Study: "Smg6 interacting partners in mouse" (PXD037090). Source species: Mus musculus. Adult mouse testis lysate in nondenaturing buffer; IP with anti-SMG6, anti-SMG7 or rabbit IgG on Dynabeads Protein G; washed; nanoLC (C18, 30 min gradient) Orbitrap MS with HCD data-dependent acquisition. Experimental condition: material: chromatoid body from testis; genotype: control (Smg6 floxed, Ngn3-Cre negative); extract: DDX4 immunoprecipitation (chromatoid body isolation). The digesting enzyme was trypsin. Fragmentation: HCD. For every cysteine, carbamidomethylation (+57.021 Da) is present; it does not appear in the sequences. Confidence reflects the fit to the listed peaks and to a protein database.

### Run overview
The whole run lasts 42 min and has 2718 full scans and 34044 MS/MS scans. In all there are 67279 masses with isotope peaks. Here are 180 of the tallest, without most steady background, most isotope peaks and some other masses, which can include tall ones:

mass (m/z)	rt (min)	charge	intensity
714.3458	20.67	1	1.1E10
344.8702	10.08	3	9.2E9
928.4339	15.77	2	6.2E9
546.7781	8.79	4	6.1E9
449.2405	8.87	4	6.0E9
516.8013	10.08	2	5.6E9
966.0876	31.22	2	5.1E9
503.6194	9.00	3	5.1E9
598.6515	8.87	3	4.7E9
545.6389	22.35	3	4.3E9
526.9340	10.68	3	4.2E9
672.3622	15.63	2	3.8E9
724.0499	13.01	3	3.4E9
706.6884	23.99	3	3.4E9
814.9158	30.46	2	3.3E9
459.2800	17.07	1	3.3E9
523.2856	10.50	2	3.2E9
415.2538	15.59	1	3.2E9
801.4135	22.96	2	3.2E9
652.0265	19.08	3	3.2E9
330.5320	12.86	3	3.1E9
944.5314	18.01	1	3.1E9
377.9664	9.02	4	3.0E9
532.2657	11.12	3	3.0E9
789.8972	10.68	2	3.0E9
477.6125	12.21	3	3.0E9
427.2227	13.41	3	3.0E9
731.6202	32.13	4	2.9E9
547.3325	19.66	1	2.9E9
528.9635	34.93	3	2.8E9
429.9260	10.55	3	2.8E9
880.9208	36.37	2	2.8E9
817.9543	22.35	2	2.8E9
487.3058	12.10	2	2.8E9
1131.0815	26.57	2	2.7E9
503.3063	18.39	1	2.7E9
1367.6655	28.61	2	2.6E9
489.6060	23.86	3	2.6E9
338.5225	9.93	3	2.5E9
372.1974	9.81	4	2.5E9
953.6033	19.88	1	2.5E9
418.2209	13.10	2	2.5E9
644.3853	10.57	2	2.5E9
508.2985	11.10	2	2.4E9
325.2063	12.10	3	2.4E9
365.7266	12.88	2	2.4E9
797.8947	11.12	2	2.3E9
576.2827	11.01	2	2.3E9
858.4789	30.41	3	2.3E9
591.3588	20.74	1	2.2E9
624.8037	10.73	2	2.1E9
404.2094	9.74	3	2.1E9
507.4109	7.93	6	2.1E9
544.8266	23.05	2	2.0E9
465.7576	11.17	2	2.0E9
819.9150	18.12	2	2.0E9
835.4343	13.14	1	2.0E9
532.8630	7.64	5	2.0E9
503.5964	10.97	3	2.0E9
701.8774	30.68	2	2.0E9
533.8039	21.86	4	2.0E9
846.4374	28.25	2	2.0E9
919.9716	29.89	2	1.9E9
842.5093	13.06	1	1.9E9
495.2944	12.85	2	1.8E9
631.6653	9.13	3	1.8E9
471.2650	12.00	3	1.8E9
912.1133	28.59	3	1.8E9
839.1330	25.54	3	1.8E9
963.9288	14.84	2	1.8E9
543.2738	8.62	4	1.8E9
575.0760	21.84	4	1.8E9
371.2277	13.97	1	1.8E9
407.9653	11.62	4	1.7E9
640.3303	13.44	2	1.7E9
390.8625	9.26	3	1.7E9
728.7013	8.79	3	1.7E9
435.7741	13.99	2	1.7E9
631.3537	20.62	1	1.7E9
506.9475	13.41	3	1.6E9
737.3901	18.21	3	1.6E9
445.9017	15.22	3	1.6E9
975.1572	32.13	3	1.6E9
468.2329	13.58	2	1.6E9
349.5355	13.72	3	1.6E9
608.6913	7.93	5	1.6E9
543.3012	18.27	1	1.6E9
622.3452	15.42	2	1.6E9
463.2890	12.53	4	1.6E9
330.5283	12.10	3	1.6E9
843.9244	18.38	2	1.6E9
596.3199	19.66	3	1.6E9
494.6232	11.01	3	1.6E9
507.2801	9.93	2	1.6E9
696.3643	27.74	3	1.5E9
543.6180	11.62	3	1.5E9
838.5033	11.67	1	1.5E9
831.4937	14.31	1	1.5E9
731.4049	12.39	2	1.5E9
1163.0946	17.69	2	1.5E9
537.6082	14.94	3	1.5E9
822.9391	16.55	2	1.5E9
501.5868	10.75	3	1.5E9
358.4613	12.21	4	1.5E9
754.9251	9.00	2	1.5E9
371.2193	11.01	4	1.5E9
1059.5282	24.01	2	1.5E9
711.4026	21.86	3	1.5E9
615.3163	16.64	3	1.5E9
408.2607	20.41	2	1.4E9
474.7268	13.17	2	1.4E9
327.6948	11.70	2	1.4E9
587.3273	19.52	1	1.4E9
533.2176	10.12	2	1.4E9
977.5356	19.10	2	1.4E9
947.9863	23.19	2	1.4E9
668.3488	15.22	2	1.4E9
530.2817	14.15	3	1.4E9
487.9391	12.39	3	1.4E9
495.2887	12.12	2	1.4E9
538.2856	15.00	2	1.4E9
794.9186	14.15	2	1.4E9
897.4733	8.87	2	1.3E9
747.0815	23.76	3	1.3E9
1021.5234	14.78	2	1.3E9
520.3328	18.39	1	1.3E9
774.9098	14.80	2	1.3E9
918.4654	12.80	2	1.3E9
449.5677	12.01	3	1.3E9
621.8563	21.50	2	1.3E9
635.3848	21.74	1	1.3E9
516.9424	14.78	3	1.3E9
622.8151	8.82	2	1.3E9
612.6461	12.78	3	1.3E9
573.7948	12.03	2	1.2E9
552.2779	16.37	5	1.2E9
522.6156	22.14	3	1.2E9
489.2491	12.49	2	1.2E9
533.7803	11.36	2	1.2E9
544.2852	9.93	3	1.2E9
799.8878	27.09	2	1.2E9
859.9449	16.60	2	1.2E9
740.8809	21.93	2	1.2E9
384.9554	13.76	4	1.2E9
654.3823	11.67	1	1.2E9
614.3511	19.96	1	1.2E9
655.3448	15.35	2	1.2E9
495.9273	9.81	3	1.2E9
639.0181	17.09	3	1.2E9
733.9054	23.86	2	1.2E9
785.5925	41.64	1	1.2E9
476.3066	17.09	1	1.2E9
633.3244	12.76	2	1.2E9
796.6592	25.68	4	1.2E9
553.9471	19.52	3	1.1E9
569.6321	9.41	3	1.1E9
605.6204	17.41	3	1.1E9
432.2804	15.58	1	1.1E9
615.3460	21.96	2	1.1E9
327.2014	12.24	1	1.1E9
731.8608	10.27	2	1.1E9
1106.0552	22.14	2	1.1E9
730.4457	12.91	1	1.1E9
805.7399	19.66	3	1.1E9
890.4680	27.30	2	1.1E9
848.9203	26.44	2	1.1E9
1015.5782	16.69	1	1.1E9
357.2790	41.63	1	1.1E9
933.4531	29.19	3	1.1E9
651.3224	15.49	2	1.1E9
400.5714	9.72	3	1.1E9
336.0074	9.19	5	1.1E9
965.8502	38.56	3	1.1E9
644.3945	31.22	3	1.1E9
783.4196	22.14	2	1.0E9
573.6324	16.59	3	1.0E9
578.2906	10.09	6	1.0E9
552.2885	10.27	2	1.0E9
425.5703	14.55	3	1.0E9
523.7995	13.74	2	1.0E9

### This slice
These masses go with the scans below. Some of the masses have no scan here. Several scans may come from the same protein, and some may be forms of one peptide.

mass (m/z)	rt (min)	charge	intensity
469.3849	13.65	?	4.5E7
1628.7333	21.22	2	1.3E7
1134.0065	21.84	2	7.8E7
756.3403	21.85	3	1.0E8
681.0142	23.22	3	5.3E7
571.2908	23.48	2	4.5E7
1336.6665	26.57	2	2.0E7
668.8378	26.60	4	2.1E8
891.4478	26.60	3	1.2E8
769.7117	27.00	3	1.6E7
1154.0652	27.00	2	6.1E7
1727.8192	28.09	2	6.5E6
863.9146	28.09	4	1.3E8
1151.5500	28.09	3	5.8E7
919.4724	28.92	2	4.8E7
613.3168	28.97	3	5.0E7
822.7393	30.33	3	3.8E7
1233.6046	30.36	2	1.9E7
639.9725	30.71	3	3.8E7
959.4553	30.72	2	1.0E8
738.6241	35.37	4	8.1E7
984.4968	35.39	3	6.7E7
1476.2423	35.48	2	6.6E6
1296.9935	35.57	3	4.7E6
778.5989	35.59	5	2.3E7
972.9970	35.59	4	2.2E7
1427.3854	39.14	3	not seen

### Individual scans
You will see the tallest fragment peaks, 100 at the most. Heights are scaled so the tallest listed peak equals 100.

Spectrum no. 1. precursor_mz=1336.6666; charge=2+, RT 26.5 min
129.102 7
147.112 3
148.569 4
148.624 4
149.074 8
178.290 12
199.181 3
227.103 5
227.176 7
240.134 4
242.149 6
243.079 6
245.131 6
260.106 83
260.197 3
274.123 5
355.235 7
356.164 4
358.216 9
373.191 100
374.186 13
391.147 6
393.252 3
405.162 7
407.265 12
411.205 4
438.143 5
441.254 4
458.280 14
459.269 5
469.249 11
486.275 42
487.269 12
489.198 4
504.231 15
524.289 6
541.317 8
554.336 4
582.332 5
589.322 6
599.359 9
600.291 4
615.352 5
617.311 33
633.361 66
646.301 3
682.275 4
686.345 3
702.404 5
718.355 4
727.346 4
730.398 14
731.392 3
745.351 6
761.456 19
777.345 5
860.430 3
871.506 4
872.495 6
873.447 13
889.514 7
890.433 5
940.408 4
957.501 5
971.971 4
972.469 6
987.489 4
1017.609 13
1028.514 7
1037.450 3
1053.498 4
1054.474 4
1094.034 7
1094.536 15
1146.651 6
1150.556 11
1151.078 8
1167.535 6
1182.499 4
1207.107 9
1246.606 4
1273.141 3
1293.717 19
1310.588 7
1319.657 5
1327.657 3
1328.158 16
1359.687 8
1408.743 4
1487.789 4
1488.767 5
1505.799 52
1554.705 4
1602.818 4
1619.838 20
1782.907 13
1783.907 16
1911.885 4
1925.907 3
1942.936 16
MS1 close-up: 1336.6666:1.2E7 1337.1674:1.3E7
Fragment assignments: 147.112 [y1+ +K], 260.197 [y2+ +L], 407.265 [y3+ +F], 633.361 [y5+ +PE], 761.456 [y6+ +K], 889.514 [y7+ +Q], 1017.609 [y8+ +K], 1146.651 [y9+ +E], 1293.717 [y10+ +F], 1408.743 [y11+ +D], 1505.799 [y12+ +P], 1619.838 [y13+ +N], 1782.907 [y14+ +Y], 1942.936 [y15+ +C], 971.971 [y15++], 1028.514 [y16++ +L], 1094.034 [y17++ +M], 260.106 [b2+ +MQ], 373.191 [b3+ +L], 486.275 [b4+ +I], 617.311 [b5+ +M], 730.398 [b6+ +L], 890.433 [b7+ +C], 1053.498 [b8+ +Y], 1167.535 [b9+ +N], 1911.885 [b15+], 129.102 [y1-H2O+], 615.352 [y5-H2O+], 871.506 [y7-H2O+], 872.495 [y7-NH3+], 1487.789 [y12-H2O+], 1488.767 [y12-NH3+], 1602.818 [y13-NH3+], 1925.907 [y15-NH3+], 243.079 [b2-NH3+], 356.164 [b3-NH3+], 469.249 [b4-NH3+], 600.291 [b5-NH3+], 458.280 [a4+], 589.322 [a5+], 702.404 [a6+], 1327.657 [prec-H2O++], 1328.158 [prec-NH3++], 199.181 [int. LI-CO], 227.103 [int. PE], 227.176 [int. LI], 242.149 [int. QL], 245.131 [int. IM], 274.123 [int. LC], 355.235 [int. QLI], 358.216 [int. LIM], 405.162 [int. MLC], 438.143 [int. CYN], 489.198 [int. PDFE], 745.351 [int. PDFEKQ], 972.469 [y15++ iso1], 1094.536 [y17++ iso1], 1783.907 [y14+ iso1]
Suggested sequence: MQLIMLCYNPDFEKQKPEFLK
Assignment confidence: 99%
Alternatives: nothing close
Protein: Glutathione S-transferase Mu 1 (Gstm1, P10649)

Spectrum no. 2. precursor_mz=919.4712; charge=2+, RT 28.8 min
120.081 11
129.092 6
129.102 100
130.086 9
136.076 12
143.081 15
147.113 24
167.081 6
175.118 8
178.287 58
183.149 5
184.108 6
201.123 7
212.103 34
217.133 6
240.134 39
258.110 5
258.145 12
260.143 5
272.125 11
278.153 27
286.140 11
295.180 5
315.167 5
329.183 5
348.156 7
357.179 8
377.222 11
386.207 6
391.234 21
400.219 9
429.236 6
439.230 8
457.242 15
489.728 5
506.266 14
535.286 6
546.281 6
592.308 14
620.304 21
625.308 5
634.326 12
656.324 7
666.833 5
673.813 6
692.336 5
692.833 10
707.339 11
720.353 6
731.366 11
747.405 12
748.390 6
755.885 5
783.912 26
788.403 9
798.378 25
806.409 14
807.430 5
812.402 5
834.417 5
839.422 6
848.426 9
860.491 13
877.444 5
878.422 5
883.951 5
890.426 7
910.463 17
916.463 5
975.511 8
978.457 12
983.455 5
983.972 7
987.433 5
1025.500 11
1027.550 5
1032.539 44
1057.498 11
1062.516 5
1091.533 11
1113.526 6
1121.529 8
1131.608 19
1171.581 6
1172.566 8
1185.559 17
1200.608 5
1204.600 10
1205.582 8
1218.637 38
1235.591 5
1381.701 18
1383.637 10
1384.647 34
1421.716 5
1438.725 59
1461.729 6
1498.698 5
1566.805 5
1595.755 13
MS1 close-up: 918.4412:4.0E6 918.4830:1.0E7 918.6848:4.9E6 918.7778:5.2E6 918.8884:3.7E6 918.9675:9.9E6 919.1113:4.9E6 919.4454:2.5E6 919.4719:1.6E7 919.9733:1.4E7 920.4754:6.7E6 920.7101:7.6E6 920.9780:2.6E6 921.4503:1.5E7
Fragment assignments: 147.113 [y1+ +K], 278.153 [y2+ +M], 377.222 [y3+ +V], 506.266 [y4+ +E], 634.326 [y5+ +Q], 747.405 [y6+ +L], 860.491 [y7+ +L], 975.511 [y8+ +D], 1032.539 [y9+ +G], 1131.608 [y10+ +V], 1218.637 [y11+ +S], 1381.701 [y12+ +Y], 1438.725 [y13+ +G], 1566.805 [y14+ +K], 783.912 [y14++], 848.426 [y15++ +E], 883.951 [y16++ +A], 143.081 [b2+ +AA], 272.125 [b3+ +E], 400.219 [b4+ +K], 457.242 [b5+ +G], 620.304 [b6+ +Y], 707.339 [b7+ +S], 806.409 [b8+ +V], 978.457 [b10+ +GD], 489.728 [b10++], 1091.533 [b11+ +L], 546.281 [b11++], 666.833 [b13++ +LQ], 1461.729 [b14+ +E], 731.366 [b14++], 129.102 [y1-H2O+], 130.086 [y1-NH3+], 260.143 [y2-H2O+], 1421.716 [y13-NH3+], 839.422 [y15-H2O++], 439.230 [b5-H2O+], 788.403 [b8-H2O+], 592.308 [a6+], 910.463 [prec-H2O++], 240.134 [int. EK-H2O], 258.110 [int. QE], 258.145 [int. EK], 286.140 [int. GDL], 315.167 [int. EKG], 329.183 [int. AEK], 357.179 [int. QEV], 136.076 [immonium Y]
Suggested sequence: AAEKGYSVGDLLQEVMK
Assignment confidence: 99%
Alternatives: nothing close
Protein: A-kinase anchor protein 4 (Akap4, Q60662)

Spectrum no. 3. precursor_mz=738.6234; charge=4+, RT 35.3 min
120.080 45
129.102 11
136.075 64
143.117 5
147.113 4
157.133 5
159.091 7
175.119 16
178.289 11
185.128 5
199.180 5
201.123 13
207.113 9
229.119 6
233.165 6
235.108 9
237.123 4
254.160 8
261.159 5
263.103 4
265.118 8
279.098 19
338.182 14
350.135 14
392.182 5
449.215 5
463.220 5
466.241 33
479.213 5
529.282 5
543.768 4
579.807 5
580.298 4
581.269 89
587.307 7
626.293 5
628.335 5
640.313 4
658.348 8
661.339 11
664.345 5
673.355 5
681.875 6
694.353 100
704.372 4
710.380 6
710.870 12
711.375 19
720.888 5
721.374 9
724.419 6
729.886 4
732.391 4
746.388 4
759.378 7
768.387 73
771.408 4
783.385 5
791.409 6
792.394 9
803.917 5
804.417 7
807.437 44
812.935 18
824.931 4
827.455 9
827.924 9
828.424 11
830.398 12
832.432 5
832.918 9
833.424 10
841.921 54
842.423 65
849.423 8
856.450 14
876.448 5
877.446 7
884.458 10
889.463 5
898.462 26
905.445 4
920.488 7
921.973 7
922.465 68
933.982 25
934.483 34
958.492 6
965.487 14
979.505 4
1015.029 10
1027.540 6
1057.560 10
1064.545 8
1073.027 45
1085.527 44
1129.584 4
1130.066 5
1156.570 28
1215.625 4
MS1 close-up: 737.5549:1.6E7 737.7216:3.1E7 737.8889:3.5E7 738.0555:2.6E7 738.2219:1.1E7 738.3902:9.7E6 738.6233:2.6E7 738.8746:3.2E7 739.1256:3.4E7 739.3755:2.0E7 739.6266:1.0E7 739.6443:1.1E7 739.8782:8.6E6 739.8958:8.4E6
Fragment assignments: 175.119 [y1+ +R], 338.182 [y2+ +Y], 466.241 [y3+ +Q], 581.269 [y4+ +D], 694.353 [y5+ +L], 807.437 [y6+ +I], 922.465 [y7+ +D], 1085.527 [y8+ +Y], 1156.570 [y9+ +A], 254.160 [b2+ +RP], 587.307 [b4+ +WF], 658.348 [b5+ +A], 830.398 [b7+ +GD], 958.492 [b8+ +K], 1057.560 [b9+ +V], 529.282 [b9++], 579.807 [b10++ +T], 661.339 [b11++ +Y], 710.870 [b12++ +V], 768.387 [b13++ +D], 841.921 [b14++ +F], 898.462 [b15++ +L], 933.982 [b16++ +A], 1073.027 [b18++ +YD], 449.215 [y3-NH3+], 905.445 [y7-NH3+], 759.378 [b13-H2O++], 832.918 [b14-H2O++], 889.463 [b15-H2O++], 157.133 [int. LA-CO], 185.128 [int. LA], 201.123 [int. VT], 207.113 [int. AY-CO], 229.119 [int. DI], 233.165 [int. FL-CO], 235.108 [int. AY], 237.123 [int. TY-CO], 261.159 [int. FL], 263.103 [int. DF], 265.118 [int. TY], 279.098 [int. YD], 350.135 [int. AYD], 392.182 [int. YDI], 463.220 [int. LAYD], 479.213 [int. TYVD], 120.080 [immonium F], 136.075 [immonium Y], 159.091 [immonium W], 711.375 [b12++ iso1], 833.424 [b14-H2O++ iso1], 842.423 [b14++ iso1], 934.483 [b16++ iso1]
Suggested sequence: RPWFAGDKVTYVDFLAYDILDQYR
Assignment confidence: 99%
Alternatives: nothing close
Protein: Glutathione S-transferase Mu 1 (Gstm1, P10649) (or a close relative)

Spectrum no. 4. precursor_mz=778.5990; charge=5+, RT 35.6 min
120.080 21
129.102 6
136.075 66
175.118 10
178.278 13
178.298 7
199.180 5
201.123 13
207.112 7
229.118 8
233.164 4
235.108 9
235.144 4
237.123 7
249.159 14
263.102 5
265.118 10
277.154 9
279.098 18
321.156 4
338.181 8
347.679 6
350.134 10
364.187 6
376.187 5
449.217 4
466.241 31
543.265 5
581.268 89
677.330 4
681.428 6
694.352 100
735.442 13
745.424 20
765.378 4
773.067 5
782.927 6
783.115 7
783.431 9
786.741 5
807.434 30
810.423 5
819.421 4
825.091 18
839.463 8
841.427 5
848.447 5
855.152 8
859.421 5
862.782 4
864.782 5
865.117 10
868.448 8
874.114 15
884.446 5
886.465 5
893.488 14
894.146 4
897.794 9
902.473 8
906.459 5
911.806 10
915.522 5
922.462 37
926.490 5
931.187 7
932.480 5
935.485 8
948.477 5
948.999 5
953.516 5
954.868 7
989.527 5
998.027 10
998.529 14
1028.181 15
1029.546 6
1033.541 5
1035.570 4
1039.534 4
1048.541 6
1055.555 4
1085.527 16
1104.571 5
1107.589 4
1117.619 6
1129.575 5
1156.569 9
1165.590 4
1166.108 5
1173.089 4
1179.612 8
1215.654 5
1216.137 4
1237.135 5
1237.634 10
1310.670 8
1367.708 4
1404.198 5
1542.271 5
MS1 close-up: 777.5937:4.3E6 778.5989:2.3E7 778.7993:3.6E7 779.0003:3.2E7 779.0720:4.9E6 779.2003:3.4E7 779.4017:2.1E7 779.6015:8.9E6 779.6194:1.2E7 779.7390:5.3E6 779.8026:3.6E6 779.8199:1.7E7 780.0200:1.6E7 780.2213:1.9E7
Against scan 3, the neutral mass is about 937.49 Da heavier. The peaks in common include that scan's y2+, y3+, y4+, y5+, y6+, y7+, y8+ and y9+. Shifted by that mass, divided by the ion's charge: scan 3's b9++ to 998.027 (b17++ here), b10++ to 1048.541 (b18++ here), b12++ to 1179.612 (b20++ here), b13++ to 1237.135 (b21++ here), b14++ to 1310.670 (b22++ here).
Fragment assignments: 175.118 [y1+ +R], 338.181 [y2+ +Y], 466.241 [y3+ +Q], 581.268 [y4+ +D], 694.352 [y5+ +L], 347.679 [y5++], 807.434 [y6+ +I], 922.462 [y7+ +D], 1085.527 [y8+ +Y], 543.265 [y8++], 1156.569 [y9+ +A], 765.378 [y19+++], 277.154 [b2+ +LY], 364.187 [b3+ +S], 884.446 [b15++], 998.027 [b17++ +KV], 1048.541 [b18++ +T], 1179.612 [b20++ +YV], 786.741 [b20+++], 1237.135 [b21++ +D], 825.091 [b21+++], 1310.670 [b22++ +F], 874.114 [b22+++], 911.806 [b23+++ +L], 935.485 [b24+++ +A], 1028.181 [b26+++ +YD], 321.156 [y2-NH3+], 449.217 [y3-NH3+], 677.330 [y5-NH3+], 989.527 [b17-NH3++], 1039.534 [b18-H2O++], 249.159 [a2+], 201.123 [int. VT], 207.112 [int. AY-CO], 229.118 [int. DI], 235.108 [int. AY], 237.123 [int. TY-CO], 263.102 [int. DF], 265.118 [int. TY], 279.098 [int. YD], 350.134 [int. AYD], 376.187 [int. DFL], 120.080 [immonium F], 136.075 [immonium Y], 998.529 [b17++ iso1], 1237.634 [b21++ iso1]
Suggested sequence: LYSEFLGKRPWFAGDKVTYVDFLAYDILDQYR
Assignment confidence: 99%
Alternatives: nothing close
Protein: Glutathione S-transferase Mu 1 (Gstm1, P10649) (or a close relative)

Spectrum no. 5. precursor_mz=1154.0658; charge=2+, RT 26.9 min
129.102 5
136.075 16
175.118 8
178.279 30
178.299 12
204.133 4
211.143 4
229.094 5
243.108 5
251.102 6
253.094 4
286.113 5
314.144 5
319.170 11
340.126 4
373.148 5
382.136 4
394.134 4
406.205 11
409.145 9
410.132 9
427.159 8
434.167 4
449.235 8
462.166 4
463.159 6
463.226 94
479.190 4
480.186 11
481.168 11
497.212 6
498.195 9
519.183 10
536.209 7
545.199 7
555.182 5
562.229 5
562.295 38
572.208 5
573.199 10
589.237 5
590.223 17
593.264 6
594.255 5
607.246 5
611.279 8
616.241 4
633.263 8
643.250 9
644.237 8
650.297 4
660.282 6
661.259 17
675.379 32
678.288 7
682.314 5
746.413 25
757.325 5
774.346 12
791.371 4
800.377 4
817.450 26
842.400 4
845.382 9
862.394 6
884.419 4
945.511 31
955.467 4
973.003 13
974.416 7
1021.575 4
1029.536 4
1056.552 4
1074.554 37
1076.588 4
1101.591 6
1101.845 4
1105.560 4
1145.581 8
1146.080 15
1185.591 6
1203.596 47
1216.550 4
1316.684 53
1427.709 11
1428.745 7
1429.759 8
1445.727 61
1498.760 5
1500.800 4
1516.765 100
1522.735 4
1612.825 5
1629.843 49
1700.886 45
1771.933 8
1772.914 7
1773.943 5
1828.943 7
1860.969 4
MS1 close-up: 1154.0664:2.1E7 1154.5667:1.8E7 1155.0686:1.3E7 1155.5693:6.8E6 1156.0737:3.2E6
Fragment assignments: 175.118 [y1+ +R], 319.170 [y3+ +GS], 406.205 [y4+ +S], 463.226 [y5+ +G], 562.295 [y6+ +V], 675.379 [y7+ +L], 746.413 [y8+ +A], 817.450 [y9+ +A], 945.511 [y10+ +Q], 1074.554 [y11+ +E], 1203.596 [y12+ +E], 1316.684 [y13+ +L], 1445.727 [y14+ +E], 1516.765 [y15+ +A], 1629.843 [y16+ +L], 1700.886 [y17+ +A], 1771.933 [y18+ +A], 1828.943 [y19+ +G], 251.102 [b2+ +YS], 479.190 [b4+ +NN], 536.209 [b5+ +G], 607.246 [b6+ +A], 678.288 [b7+ +A], 791.371 [b8+ +L], 862.394 [b9+ +A], 1056.552 [y11-H2O+], 1185.591 [y12-H2O+], 1427.709 [y14-H2O+], 1498.760 [y15-H2O+], 1612.825 [y16-NH3+], 462.166 [b4-NH3+], 519.183 [b5-NH3+], 589.237 [b6-H2O+], 590.223 [b6-NH3+], 660.282 [b7-H2O+], 661.259 [b7-NH3+], 774.346 [b8-NH3+], 845.382 [b9-NH3+], 974.416 [b10-NH3+], 1216.550 [b12-NH3+], 229.094 [int. NN], 243.108 [int. NGA], 286.113 [int. NNG], 314.144 [int. NGAA], 373.148 [int. SNNG], 136.075 [immonium Y]
Suggested sequence: YSNNGAALAELEEQAALVGSGSR
Assignment confidence: 99%
Alternatives: nothing close
Protein: A-kinase anchor protein 4 (Akap4, Q60662)

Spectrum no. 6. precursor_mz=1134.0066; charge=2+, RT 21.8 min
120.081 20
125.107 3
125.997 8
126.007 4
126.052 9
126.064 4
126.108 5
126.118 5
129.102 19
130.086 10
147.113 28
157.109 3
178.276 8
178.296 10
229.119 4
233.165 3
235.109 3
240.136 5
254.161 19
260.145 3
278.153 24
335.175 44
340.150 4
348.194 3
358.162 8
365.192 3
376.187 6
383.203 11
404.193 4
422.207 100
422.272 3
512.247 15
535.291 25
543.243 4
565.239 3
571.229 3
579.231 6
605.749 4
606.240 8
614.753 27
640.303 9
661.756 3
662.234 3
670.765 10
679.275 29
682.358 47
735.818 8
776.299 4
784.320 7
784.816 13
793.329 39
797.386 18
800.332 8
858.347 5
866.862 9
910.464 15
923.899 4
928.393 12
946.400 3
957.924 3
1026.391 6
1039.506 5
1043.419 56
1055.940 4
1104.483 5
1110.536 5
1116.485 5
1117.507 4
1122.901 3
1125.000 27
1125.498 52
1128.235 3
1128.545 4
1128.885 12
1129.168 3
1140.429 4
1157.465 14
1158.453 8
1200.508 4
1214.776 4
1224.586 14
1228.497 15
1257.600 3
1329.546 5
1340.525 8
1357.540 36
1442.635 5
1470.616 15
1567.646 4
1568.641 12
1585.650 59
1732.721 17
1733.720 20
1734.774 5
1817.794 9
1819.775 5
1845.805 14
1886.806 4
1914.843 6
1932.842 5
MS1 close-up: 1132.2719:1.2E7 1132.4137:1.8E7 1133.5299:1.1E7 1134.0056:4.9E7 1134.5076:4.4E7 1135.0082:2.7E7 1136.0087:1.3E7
Fragment assignments: 147.113 [y1+ +K], 278.153 [y2+ +M], 335.175 [y3+ +G], 422.207 [y4+ +S], 535.291 [y5+ +I], 682.358 [y6+ +F], 797.386 [y7+ +D], 910.464 [y8+ +L], 1039.506 [y9+ +E], 1110.536 [y10+ +A], 1224.586 [y11+ +N], 254.161 [b2+ +RP], 383.203 [b3+ +E], 512.247 [b4+ +E], 640.303 [b5+ +Q], 800.332 [b6+ +C], 928.393 [b7+ +Q], 1043.419 [b8+ +D], 1157.465 [b9+ +N], 579.231 [b9++], 1228.497 [b10+ +A], 614.753 [b10++], 1357.540 [b11+ +E], 679.275 [b11++], 1470.616 [b12+ +L], 735.818 [b12++], 1585.650 [b13+ +D], 793.329 [b13++], 1732.721 [b14+ +F], 866.862 [b14++], 1845.805 [b15+ +I], 1932.842 [b16+ +S], 129.102 [y1-H2O+], 130.086 [y1-NH3+], 260.145 [y2-H2O+], 404.193 [y4-H2O+], 365.192 [b3-H2O+], 1026.391 [b8-NH3+], 1140.429 [b9-NH3+], 605.749 [b10-H2O++], 606.240 [b10-NH3++], 1340.525 [b11-NH3+], 670.765 [b11-NH3++], 1567.646 [b13-H2O+], 1568.641 [b13-NH3+], 784.320 [b13-H2O++], 784.816 [b13-NH3++], 858.347 [b14-NH3++], 1914.843 [b16-H2O+], 957.924 [b16-H2O++], 1200.508 [a10+], 1329.546 [a11+], 1442.635 [a12+], 1125.000 [prec-H2O++], 1125.498 [prec-NH3++], 229.119 [int. LD], 340.150 [int. ELD-H2O], 348.194 [int. FIS], 358.162 [int. ELD], 376.187 [int. LDF], 120.081 [immonium F], 1733.720 [b14+ iso1]
Suggested sequence: RPEEQCQDNAELDFISGMK
Assignment confidence: 99%
Alternatives: nothing close
Protein: A-kinase anchor protein 4 (Akap4, Q60662)

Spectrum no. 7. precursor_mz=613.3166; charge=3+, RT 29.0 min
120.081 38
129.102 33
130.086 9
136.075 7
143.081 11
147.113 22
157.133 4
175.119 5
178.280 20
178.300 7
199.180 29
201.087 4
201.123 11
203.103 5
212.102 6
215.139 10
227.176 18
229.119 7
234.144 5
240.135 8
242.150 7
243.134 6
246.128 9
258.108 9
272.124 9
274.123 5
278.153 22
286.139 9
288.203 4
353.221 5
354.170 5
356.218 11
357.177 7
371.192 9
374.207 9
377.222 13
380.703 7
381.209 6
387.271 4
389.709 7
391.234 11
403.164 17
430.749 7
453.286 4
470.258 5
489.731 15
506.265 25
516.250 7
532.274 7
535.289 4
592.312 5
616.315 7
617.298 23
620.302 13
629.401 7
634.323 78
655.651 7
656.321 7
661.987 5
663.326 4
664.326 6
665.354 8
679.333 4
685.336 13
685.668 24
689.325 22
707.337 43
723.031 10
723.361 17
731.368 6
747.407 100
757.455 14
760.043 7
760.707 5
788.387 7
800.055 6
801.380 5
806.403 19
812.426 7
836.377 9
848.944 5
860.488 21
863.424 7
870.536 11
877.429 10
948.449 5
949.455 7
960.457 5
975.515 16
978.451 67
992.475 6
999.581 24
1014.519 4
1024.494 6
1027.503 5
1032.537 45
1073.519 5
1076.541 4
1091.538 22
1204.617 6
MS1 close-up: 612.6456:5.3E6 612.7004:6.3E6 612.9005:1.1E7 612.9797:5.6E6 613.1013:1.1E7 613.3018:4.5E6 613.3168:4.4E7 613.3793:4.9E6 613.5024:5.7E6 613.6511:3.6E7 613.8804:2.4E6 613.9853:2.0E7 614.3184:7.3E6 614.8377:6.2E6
The same neutral mass as scan 2, at another charge and at about the same time. Shared peaks include scan 2's y2+, y3+, y4+, y5+, y6+, y7+, y8+ and y9+.
Fragment assignments: 147.113 [y1+ +K], 278.153 [y2+ +M], 377.222 [y3+ +V], 506.265 [y4+ +E], 634.323 [y5+ +Q], 747.407 [y6+ +L], 374.207 [y6++], 860.488 [y7+ +L], 430.749 [y7++], 975.515 [y8+ +D], 1032.537 [y9+ +G], 143.081 [b2+ +AA], 272.124 [b3+ +E], 620.302 [b6+ +KGY], 707.337 [b7+ +S], 354.170 [b7++], 806.403 [b8+ +V], 863.424 [b9+ +G], 978.451 [b10+ +D], 489.731 [b10++], 1091.538 [b11+ +L], 1204.617 [b12+ +L], 731.368 [b14++ +QE], 129.102 [y1-H2O+], 130.086 [y1-NH3+], 616.315 [y5-H2O+], 617.298 [y5-NH3+], 1014.519 [y9-H2O+], 689.325 [b7-H2O+], 788.387 [b8-H2O+], 1073.519 [b11-H2O+], 592.312 [a6+], 199.180 [int. LL-CO], 201.087 [int. AE], 201.123 [int. DL-CO], 227.176 [int. LL], 229.119 [int. DL], 242.150 [int. LQ], 258.108 [int. QE], 286.139 [int. GDL], 357.177 [int. QEV], 371.192 [int. LQE], 470.258 [int. DLLQ], 136.075 [immonium Y]
Suggested sequence: AAEKGYSVGDLLQEVMK
Assignment confidence: 99%
Alternatives: nothing close
Protein: A-kinase anchor protein 4 (Akap4, Q60662)
Probably co-isolated: KIPNPDFFEDLEPFK (3+), giving 391.234 [y3+], 812.426 [b7+], 877.429 [y7+], 1024.494 [y8+]

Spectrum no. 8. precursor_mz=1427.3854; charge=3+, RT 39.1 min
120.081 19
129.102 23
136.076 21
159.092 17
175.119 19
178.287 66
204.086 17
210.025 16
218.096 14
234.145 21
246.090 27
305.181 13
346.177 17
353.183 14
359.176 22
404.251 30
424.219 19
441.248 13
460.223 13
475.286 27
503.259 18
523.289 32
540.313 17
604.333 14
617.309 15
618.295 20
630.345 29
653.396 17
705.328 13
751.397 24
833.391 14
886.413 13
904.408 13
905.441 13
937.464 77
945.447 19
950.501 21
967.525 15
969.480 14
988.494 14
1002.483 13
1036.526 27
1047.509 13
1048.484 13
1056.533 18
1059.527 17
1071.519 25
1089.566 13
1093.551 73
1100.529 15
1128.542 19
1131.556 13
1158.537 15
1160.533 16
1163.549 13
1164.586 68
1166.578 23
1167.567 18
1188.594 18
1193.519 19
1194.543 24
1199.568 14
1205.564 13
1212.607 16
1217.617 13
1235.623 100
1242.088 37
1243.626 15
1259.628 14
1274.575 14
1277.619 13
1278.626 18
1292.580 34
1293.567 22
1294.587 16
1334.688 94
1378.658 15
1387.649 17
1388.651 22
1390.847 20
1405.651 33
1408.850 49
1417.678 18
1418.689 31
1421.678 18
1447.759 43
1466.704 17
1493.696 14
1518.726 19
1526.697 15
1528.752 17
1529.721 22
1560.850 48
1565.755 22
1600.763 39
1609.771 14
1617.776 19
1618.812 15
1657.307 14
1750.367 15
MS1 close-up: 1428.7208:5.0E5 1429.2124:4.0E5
Fragment assignments: 305.181 [y3+ +SAK], 404.251 [y4+ +V], 630.345 [y6+ +PE], 1071.519 [y19++], 1242.088 [y22++ +PML], 1529.721 [y27++], 1600.763 [y29++ +AA], 1657.307 [y30++ +I], 1750.367 [y31++ +W], 441.248 [b4+], 540.313 [b5+ +V], 653.396 [b6+ +L], 967.525 [b8+ +QW], 129.102 [y1-H2O+], 353.183 [b3-NH3+], 424.219 [b4-NH3+], 523.289 [b5-NH3+], 950.501 [b8-NH3+], 120.081 [immonium F], 136.076 [immonium Y], 159.092 [immonium W]
Suggested sequence: QLQAVLQWIAASQFNVPMLYFMGDDDGQLEKLPEVSAK
Assignment confidence: 85%
Alternatives: nothing close
Protein: A-kinase anchor protein 4 (Akap4, Q60662)

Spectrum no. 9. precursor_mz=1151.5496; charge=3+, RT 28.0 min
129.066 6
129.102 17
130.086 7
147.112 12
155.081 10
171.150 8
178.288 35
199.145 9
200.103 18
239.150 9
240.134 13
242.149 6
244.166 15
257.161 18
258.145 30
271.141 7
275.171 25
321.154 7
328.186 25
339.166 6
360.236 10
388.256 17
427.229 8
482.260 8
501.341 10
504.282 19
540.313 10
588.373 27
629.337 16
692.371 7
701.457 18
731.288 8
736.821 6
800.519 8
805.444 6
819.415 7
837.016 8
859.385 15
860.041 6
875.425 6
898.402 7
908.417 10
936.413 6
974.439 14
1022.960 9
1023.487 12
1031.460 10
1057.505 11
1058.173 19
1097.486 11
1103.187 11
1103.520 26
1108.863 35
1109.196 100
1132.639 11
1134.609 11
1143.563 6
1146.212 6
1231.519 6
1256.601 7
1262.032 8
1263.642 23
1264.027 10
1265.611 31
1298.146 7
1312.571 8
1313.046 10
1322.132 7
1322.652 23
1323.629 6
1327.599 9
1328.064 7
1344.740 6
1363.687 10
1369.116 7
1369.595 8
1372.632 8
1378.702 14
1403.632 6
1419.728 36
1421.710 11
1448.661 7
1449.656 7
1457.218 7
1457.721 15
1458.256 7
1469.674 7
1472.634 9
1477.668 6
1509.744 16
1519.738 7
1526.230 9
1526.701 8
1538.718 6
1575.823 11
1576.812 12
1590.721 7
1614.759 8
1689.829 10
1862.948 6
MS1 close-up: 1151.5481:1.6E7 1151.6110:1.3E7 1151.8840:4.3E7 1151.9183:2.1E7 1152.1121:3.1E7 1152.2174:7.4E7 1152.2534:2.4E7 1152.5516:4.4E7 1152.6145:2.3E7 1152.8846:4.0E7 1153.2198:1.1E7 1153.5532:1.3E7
Fragment assignments: 147.112 [y1+ +K], 275.171 [y2+ +Q], 388.256 [y3+ +I], 501.341 [y4+ +L], 588.373 [y5+ +S], 701.457 [y6+ +L], 800.519 [y7+ +V], 1132.639 [y10+ +SNM], 1378.702 [y12+ +DM], 1509.744 [y13+ +M], 819.415 [y14++ +K], 1108.863 [y29+++], 129.066 [b2+ +GA], 908.417 [b17++], 129.102 [y1-H2O+], 130.086 [y1-NH3+], 257.161 [y2-H2O+], 258.145 [y2-NH3+], 1109.196 [y29+++ iso1]
Suggested sequence: GAPGPSTCMKENQLESQKMDMSNMVLSLIQK
Assignment confidence: 90%
Alternatives: nothing close
Protein: A-kinase anchor protein 4 (Akap4, Q60662)
Probably co-isolated: VVEITANGVGVELTDLSTPYPK (2+), giving 199.145 [b2+], 244.166 [y2+], 328.186 [b3+], 504.282 [y4+], 805.444 [y7+], 1134.609 [y10+], 1263.642 [y11+], 1419.728 [y13+], 1575.823 [y15+]

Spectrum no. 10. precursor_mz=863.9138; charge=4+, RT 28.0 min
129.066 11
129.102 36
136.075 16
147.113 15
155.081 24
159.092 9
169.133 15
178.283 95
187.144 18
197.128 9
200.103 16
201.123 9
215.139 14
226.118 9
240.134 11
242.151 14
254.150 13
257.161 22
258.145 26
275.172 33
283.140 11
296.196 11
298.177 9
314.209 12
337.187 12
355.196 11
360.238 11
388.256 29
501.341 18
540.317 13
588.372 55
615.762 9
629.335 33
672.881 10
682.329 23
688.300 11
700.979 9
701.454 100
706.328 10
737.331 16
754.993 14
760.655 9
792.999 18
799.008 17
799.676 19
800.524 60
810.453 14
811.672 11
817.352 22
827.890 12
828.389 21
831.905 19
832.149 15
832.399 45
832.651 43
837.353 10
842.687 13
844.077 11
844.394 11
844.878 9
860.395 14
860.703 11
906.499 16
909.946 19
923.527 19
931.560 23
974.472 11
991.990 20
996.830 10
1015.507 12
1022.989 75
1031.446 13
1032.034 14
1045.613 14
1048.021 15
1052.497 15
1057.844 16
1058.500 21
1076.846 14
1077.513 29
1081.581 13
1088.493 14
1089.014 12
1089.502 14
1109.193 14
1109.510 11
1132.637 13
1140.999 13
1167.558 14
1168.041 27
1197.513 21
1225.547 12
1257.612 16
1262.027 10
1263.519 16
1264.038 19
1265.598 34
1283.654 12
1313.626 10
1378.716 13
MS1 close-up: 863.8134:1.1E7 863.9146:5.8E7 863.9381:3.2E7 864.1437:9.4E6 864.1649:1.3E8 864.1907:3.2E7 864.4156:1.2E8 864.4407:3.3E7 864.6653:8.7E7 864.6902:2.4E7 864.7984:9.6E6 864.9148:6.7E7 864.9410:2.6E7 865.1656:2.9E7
The same neutral mass as scan 9, in a different charge state and at about the same time. Recurring here: that scan's y2+, y3+, y4+, y5+, y6+, y7+, y10+ and y12+.
Fragment assignments: 147.113 [y1+ +K], 275.172 [y2+ +Q], 388.256 [y3+ +I], 501.341 [y4+ +L], 588.372 [y5+ +S], 701.454 [y6+ +L], 800.524 [y7+ +V], 931.560 [y8+ +M], 1045.613 [y9+ +N], 1132.637 [y10+ +S], 1378.716 [y12+ +DM], 1048.021 [y18++], 831.905 [y29++++], 129.066 [b2+ +GA], 226.118 [b3+ +P], 283.140 [b4+ +G], 615.762 [b12++], 129.102 [y1-H2O+], 257.161 [y2-H2O+], 258.145 [y2-NH3+], 296.196 [int. LSL-H2O], 314.209 [int. LSL], 832.149 [y29++++ iso1], 832.399 [y29++++ iso2], 832.651 [y29++++ iso3]
Suggested sequence: GAPGPSTCMKENQLESQKMDMSNMVLSLIQK
Assignment confidence: 99%
Alternatives: nothing close
Protein: A-kinase anchor protein 4 (Akap4, Q60662)

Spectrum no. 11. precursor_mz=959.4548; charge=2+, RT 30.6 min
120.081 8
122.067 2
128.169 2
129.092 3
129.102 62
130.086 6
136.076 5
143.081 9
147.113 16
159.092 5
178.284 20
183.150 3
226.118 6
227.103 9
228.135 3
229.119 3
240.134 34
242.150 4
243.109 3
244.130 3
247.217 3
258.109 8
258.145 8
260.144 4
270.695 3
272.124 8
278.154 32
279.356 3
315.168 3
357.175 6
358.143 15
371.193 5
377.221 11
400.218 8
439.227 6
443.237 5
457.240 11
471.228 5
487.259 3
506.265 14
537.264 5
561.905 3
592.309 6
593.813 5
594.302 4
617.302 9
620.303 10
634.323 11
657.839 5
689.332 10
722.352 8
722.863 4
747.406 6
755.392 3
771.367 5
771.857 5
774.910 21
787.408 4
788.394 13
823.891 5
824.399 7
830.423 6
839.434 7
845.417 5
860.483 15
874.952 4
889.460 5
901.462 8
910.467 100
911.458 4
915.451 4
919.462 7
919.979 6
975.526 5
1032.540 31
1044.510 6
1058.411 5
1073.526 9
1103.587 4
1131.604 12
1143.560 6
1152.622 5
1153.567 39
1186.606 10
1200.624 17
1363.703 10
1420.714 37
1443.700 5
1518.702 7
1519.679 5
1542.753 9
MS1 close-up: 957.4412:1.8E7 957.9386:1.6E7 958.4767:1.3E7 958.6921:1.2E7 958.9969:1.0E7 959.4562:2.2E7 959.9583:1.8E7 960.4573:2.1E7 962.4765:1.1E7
Relative to scan 7, this peptide measures about 79.97 Da heavier. Shared peaks include scan 7's y2+, y3+, y4+, y5+, y6+, y7+, y8+ and y9+. Shifted by that mass: scan 7's b10+ to 1058.411.
Fragment assignments: 147.113 [y1+ +K], 278.154 [y2+ +M], 377.221 [y3+ +V], 506.265 [y4+ +E], 634.323 [y5+ +Q], 747.406 [y6+ +L], 860.483 [y7+ +L], 975.526 [y8+ +D], 1032.540 [y9+ +G], 1131.604 [y10+ +V], 1518.702 [y13+ +GYS[Phospho]], 823.891 [y14++ +K], 143.081 [b2+ +AA], 272.124 [b3+ +E], 400.218 [b4+ +K], 457.240 [b5+ +G], 620.303 [b6+ +Y], 1058.411 [b10+], 129.102 [y1-H2O+], 130.086 [y1-NH3+], 260.144 [y2-H2O+], 617.302 [y5-NH3+], 1200.624 [y11-H3PO4+], 1363.703 [y12-H3PO4+], 1420.714 [y13-H3PO4+], 774.910 [y14-H3PO4++], 839.434 [y15-H3PO4++], 874.952 [y16-H3PO4++], 439.227 [b5-H2O+], 788.394 [b8-H3PO4+], 845.417 [b9-H3PO4+], 1073.526 [b11-H3PO4+], 537.264 [b11-H3PO4++], 1186.606 [b12-H3PO4+], 593.813 [b12-H3PO4++], 657.839 [b13-H3PO4++], 1443.700 [b14-H3PO4+], 722.352 [b14-H3PO4++], 244.130 [a3+], 592.309 [a6+], 910.467 [prec-H3PO4++], 229.119 [int. DL], 240.134 [int. EK-H2O], 242.150 [int. LQ], 258.109 [int. QE], 258.145 [int. EK], 315.168 [int. EKG], 357.175 [int. QEV], 371.193 [int. LQE], 136.076 [immonium Y], 824.399 [y14++ iso1]
Suggested sequence: AAEKGYS[Phospho]VGDLLQEVMK
Assignment confidence: 99%
Alternatives: nothing close
Protein: A-kinase anchor protein 4 (Akap4, Q60662)

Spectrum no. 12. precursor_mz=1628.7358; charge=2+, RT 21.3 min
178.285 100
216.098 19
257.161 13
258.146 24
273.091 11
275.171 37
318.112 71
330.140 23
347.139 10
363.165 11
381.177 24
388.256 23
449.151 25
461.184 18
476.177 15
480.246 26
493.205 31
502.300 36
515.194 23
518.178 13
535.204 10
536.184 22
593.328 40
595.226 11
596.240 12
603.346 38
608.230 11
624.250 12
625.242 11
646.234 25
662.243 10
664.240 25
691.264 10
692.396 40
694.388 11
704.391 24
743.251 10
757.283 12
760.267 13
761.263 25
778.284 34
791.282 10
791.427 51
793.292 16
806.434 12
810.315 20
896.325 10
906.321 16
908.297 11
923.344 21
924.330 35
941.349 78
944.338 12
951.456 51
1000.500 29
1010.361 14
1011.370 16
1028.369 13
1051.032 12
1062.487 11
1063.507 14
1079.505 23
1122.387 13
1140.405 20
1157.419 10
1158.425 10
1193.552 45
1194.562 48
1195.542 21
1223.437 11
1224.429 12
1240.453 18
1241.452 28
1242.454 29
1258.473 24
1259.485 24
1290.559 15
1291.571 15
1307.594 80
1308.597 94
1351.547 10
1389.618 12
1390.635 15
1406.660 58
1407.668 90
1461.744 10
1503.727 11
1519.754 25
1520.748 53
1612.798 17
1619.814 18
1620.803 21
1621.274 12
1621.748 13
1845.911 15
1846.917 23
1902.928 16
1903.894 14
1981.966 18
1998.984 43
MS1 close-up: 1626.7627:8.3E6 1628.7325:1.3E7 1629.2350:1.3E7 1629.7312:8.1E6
Fragment assignments: 275.171 [y2+ +QK], 388.256 [y3+ +L], 502.300 [y4+ +N], 603.346 [y5+ +T], 704.391 [y6+ +T], 791.427 [y7+ +S], 951.456 [y8+ +C], 1079.505 [y9+ +Q], 1193.552 [y10+ +N], 1307.594 [y11+ +N], 1406.660 [y12+ +V], 1519.754 [y13+ +I], 1998.984 [y18+], 318.112 [b3+ +DAM], 449.151 [b4+ +M], 536.184 [b5+ +S], 664.240 [b6+ +Q], 778.284 [b7+ +N], 941.349 [b8+ +Y], 1028.369 [b9+ +S], 1157.419 [b10+ +E], 1258.473 [b11+ +T], 257.161 [y2-H2O+], 258.146 [y2-NH3+], 1062.487 [y9-NH3+], 1290.559 [y11-NH3+], 1981.966 [y18-NH3+], 518.178 [b5-H2O+], 646.234 [b6-H2O+], 760.267 [b7-H2O+], 761.263 [b7-NH3+], 923.344 [b8-H2O+], 924.330 [b8-NH3+], 1010.361 [b9-H2O+], 1140.405 [b10-NH3+], 1240.453 [b11-H2O+], 1241.452 [b11-NH3+], 216.098 [int. SQ], 330.140 [int. SQN], 347.139 [int. MSQ], 381.177 [int. PGPE], 461.184 [int. MSQN], 480.246 [int. PGPEV], 493.205 [int. SQNY], 593.328 [int. PGPEVI], 1011.370 [b9-H2O+ iso1], 1158.425 [b10+ iso1], 1194.562 [y10+ iso1], 1242.454 [b11-NH3+ iso1], 1259.485 [b11+ iso1], 1291.571 [y11-NH3+ iso1], 1308.597 [y11+ iso1], 1407.668 [y12+ iso1]
Suggested sequence: DAMMSQNYSETPGPEVIVNNQCSTTNLQK
Assignment confidence: 99%
Alternatives: nothing close
Protein: A-kinase anchor protein 4 (Akap4, Q60662)

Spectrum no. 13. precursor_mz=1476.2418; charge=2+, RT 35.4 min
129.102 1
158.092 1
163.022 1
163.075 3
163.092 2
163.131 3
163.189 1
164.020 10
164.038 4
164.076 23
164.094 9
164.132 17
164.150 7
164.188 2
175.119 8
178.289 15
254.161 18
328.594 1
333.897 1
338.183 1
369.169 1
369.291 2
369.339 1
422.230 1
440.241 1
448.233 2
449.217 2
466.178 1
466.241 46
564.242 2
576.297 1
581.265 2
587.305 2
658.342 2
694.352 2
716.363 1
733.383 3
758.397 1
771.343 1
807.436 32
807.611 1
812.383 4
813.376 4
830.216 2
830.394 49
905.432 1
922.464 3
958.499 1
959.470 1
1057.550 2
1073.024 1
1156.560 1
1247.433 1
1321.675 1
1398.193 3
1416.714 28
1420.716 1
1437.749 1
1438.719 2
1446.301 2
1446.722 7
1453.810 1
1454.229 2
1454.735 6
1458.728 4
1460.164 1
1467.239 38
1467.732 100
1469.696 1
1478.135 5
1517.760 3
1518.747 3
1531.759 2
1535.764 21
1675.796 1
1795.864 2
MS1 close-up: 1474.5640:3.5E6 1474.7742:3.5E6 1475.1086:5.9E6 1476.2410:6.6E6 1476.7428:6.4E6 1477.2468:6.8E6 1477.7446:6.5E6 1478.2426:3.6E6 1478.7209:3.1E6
The same neutral mass as scan 3, at another charge and at about the same time. Shared peaks include that scan's y1+, y2+, y3+, y4+, y5+, y6+, y7+ and y9+.
Fragment assignments: 175.119 [y1+ +R], 338.183 [y2+ +Y], 466.241 [y3+ +Q], 581.265 [y4+ +D], 694.352 [y5+ +L], 807.436 [y6+ +I], 922.464 [y7+ +D], 1156.560 [y9+ +AY], 1416.714 [y11+ +FL], 1531.759 [y12+ +D], 1398.193 [y23++], 254.161 [b2+ +RP], 440.241 [b3+ +W], 587.305 [b4+ +F], 658.342 [b5+ +A], 830.394 [b7+ +GD], 958.499 [b8+ +K], 1057.550 [b9+ +V], 1321.675 [b11+ +TY], 1535.764 [b13+ +VD], 1073.024 [b18++], 158.092 [y1-NH3+], 448.233 [y3-H2O+], 449.217 [y3-NH3+], 564.242 [y4-NH3+], 905.432 [y7-NH3+], 422.230 [b3-H2O+], 812.383 [b7-H2O+], 813.376 [b7-NH3+], 1517.760 [b13-H2O+], 1518.747 [b13-NH3+], 1467.239 [prec-H2O++], 1467.732 [prec-NH3++]
Suggested sequence: RPWFAGDKVTYVDFLAYDILDQYR
Assignment confidence: 99%
Alternatives: nothing close
Protein: Glutathione S-transferase Mu 1 (Gstm1, P10649) (or a close relative)

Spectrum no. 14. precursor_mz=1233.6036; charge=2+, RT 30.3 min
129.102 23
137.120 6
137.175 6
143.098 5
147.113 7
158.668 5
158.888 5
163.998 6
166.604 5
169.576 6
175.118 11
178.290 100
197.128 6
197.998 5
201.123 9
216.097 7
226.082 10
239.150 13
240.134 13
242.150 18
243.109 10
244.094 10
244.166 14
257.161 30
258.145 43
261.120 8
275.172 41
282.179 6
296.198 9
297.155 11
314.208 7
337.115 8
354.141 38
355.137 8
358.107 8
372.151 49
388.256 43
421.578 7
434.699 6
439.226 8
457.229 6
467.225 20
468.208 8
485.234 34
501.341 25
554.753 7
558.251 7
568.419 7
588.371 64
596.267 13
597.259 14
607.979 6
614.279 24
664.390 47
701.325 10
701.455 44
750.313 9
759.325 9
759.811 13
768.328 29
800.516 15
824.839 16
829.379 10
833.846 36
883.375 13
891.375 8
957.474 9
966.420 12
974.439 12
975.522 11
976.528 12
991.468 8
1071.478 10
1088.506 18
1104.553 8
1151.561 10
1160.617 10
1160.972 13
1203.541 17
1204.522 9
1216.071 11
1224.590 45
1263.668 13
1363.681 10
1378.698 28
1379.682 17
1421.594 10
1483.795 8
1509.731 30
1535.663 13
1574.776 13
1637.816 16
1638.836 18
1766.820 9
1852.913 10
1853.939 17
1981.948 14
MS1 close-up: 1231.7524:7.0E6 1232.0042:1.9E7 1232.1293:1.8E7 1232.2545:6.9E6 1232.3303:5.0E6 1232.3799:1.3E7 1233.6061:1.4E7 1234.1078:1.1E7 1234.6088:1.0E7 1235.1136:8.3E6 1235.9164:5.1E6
Against scan 10, this peptide measures about 986.43 Da lighter. Recurring here: scan 10's y1+, y2+, y3+, y4+, y5+, y6+, y7+ and y12+.
Fragment assignments: 147.113 [y1+ +K], 275.172 [y2+ +Q], 388.256 [y3+ +I], 501.341 [y4+ +L], 588.371 [y5+ +S], 701.455 [y6+ +L], 800.516 [y7+ +V], 1263.668 [y11+], 1378.698 [y12+ +D], 1509.731 [y13+ +M], 1637.816 [y14+ +K], 1852.913 [y16+ +SQ], 1981.948 [y17+ +E], 244.094 [b2+ +EN], 372.151 [b3+ +Q], 485.234 [b4+ +L], 614.279 [b5+ +E], 829.379 [b7+ +SQ], 957.474 [b8+ +K], 1088.506 [b9+ +M], 1203.541 [b10+ +D], 1421.594 [b12+ +MS], 1535.663 [b13+ +N], 768.328 [b13++], 833.846 [b14++ +M], 883.375 [b15++ +V], 129.102 [y1-H2O+], 257.161 [y2-H2O+], 258.145 [y2-NH3+], 226.082 [b2-H2O+], 354.141 [b3-H2O+], 467.225 [b4-H2O+], 468.208 [b4-NH3+], 596.267 [b5-H2O+], 597.259 [b5-NH3+], 1071.478 [b9-NH3+], 759.325 [b13-H2O++], 759.811 [b13-NH3++], 824.839 [b14-H2O++], 974.439 [b17-H2O++], 1151.561 [b20-H2O++], 216.097 [a2+], 1224.590 [prec-H2O++], 201.123 [int. LS], 242.150 [int. QL], 243.109 [int. NQ], 296.198 [int. LSL-H2O], 314.208 [int. LSL]
Suggested sequence: ENQLESQKMDMSNMVLSLIQK
Assignment confidence: 99%
Alternatives: nothing close
Protein: A-kinase anchor protein 4 (Akap4, Q60662)

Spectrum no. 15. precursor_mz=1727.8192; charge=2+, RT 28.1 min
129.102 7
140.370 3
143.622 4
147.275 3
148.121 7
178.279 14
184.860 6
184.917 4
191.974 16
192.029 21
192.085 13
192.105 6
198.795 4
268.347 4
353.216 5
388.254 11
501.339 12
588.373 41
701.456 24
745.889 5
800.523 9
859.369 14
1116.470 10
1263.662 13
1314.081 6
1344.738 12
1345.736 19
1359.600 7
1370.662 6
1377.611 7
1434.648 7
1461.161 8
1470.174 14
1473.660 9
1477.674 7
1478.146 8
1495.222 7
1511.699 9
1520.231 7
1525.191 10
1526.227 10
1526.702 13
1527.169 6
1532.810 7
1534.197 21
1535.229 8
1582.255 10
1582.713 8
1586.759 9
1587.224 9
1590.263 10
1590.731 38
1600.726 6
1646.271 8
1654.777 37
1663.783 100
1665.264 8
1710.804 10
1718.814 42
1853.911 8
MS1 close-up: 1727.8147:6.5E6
Fragment assignments: 388.254 [y3+ +IQK], 501.339 [y4+ +L], 588.373 [y5+ +S], 701.456 [y6+ +L], 800.523 [y7+ +V], 1263.662 [y11+], 1853.911 [y16+], 1116.470 [b11+], 1600.726 [b15+], 129.102 [y1-H2O+], 1654.777 [y29-NH3++], 1582.713 [b15-H2O+], 1525.191 [b28-NH3++], 1718.814 [prec-NH3++]
Suggested sequence: GAPGPSTCMKENQLESQ[Deamidated]KMDMSNMVLSLIQK via the M+1 peak
Assignment confidence: 55%
Alternatives: GAPGPSTCMKENQLESQKMDMSNMVLSLIQK via the M+2 peak - 25%; GAPGPSTCMKENQLESQKMDMSN[Deamidated]MVLSLIQK via the M+1 peak - 5%
The extra dalton could be deamidation or an isotope peak.
Protein: A-kinase anchor protein 4 (Akap4, Q60662)

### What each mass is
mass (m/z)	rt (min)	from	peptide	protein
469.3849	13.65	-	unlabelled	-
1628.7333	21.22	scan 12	DAMMSQNYSETPGPEVIVNNQCSTTNLQK	Akap4
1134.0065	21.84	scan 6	RPEEQCQDNAELDFISGMK	Akap4
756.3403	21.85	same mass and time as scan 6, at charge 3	RPEEQCQDNAELDFISGMK	Akap4
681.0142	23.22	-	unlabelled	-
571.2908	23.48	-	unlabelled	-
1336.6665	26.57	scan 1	MQLIMLCYNPDFEKQKPEFLK	Gstm1
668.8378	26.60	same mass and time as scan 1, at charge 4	MQLIMLCYNPDFEKQKPEFLK	Gstm1
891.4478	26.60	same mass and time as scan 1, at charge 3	MQLIMLCYNPDFEKQKPEFLK	Gstm1
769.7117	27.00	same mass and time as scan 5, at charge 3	YSNNGAALAELEEQAALVGSGSR	Akap4
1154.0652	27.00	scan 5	YSNNGAALAELEEQAALVGSGSR	Akap4
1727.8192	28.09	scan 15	GAPGPSTCMKENQLESQ[Deamidated]KMDMSNMVLSLIQK via the M+1 peak (uncertain)	Akap4
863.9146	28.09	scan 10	GAPGPSTCMKENQLESQKMDMSNMVLSLIQK	Akap4
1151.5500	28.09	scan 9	GAPGPSTCMKENQLESQKMDMSNMVLSLIQK	Akap4
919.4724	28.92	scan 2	AAEKGYSVGDLLQEVMK	Akap4
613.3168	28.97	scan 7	AAEKGYSVGDLLQEVMK	Akap4
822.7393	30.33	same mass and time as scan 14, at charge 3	ENQLESQKMDMSNMVLSLIQK	Akap4
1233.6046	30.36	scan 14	ENQLESQKMDMSNMVLSLIQK	Akap4
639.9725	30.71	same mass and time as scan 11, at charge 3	AAEKGYS[Phospho]VGDLLQEVMK	Akap4
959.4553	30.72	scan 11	AAEKGYS[Phospho]VGDLLQEVMK	Akap4
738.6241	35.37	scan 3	RPWFAGDKVTYVDFLAYDILDQYR	Gstm1 (or a close relative)
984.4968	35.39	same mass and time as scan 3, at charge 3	RPWFAGDKVTYVDFLAYDILDQYR	Gstm1 (or a close relative)
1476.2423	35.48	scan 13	RPWFAGDKVTYVDFLAYDILDQYR	Gstm1 (or a close relative)
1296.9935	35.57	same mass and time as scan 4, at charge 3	LYSEFLGKRPWFAGDKVTYVDFLAYDILDQYR	Gstm1 (or a close relative)
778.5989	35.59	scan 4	LYSEFLGKRPWFAGDKVTYVDFLAYDILDQYR	Gstm1 (or a close relative)
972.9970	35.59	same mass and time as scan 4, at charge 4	LYSEFLGKRPWFAGDKVTYVDFLAYDILDQYR	Gstm1 (or a close relative)
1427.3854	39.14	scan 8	QLQAVLQWIAASQFNVPMLYFMGDDDGQLEKLPEVSAK	Akap4

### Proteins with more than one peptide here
- Scans 1, 3, 4 and 13: 3 peptides of Glutathione S-transferase Mu 1 (Gstm1, P10649). These scans cover residues 109-129 and 137-168 of its 218 residues. 2 of the peptides could also come from a close relative.
- Scans 2, 5, 6, 7, 8, 9, 10, 11, 12, 14 and 15: 7 peptides of A-kinase anchor protein 4 (Akap4, Q60662). These scans cover residues 607-637, 671-689, 713-735 and 739-822 of its 849 residues.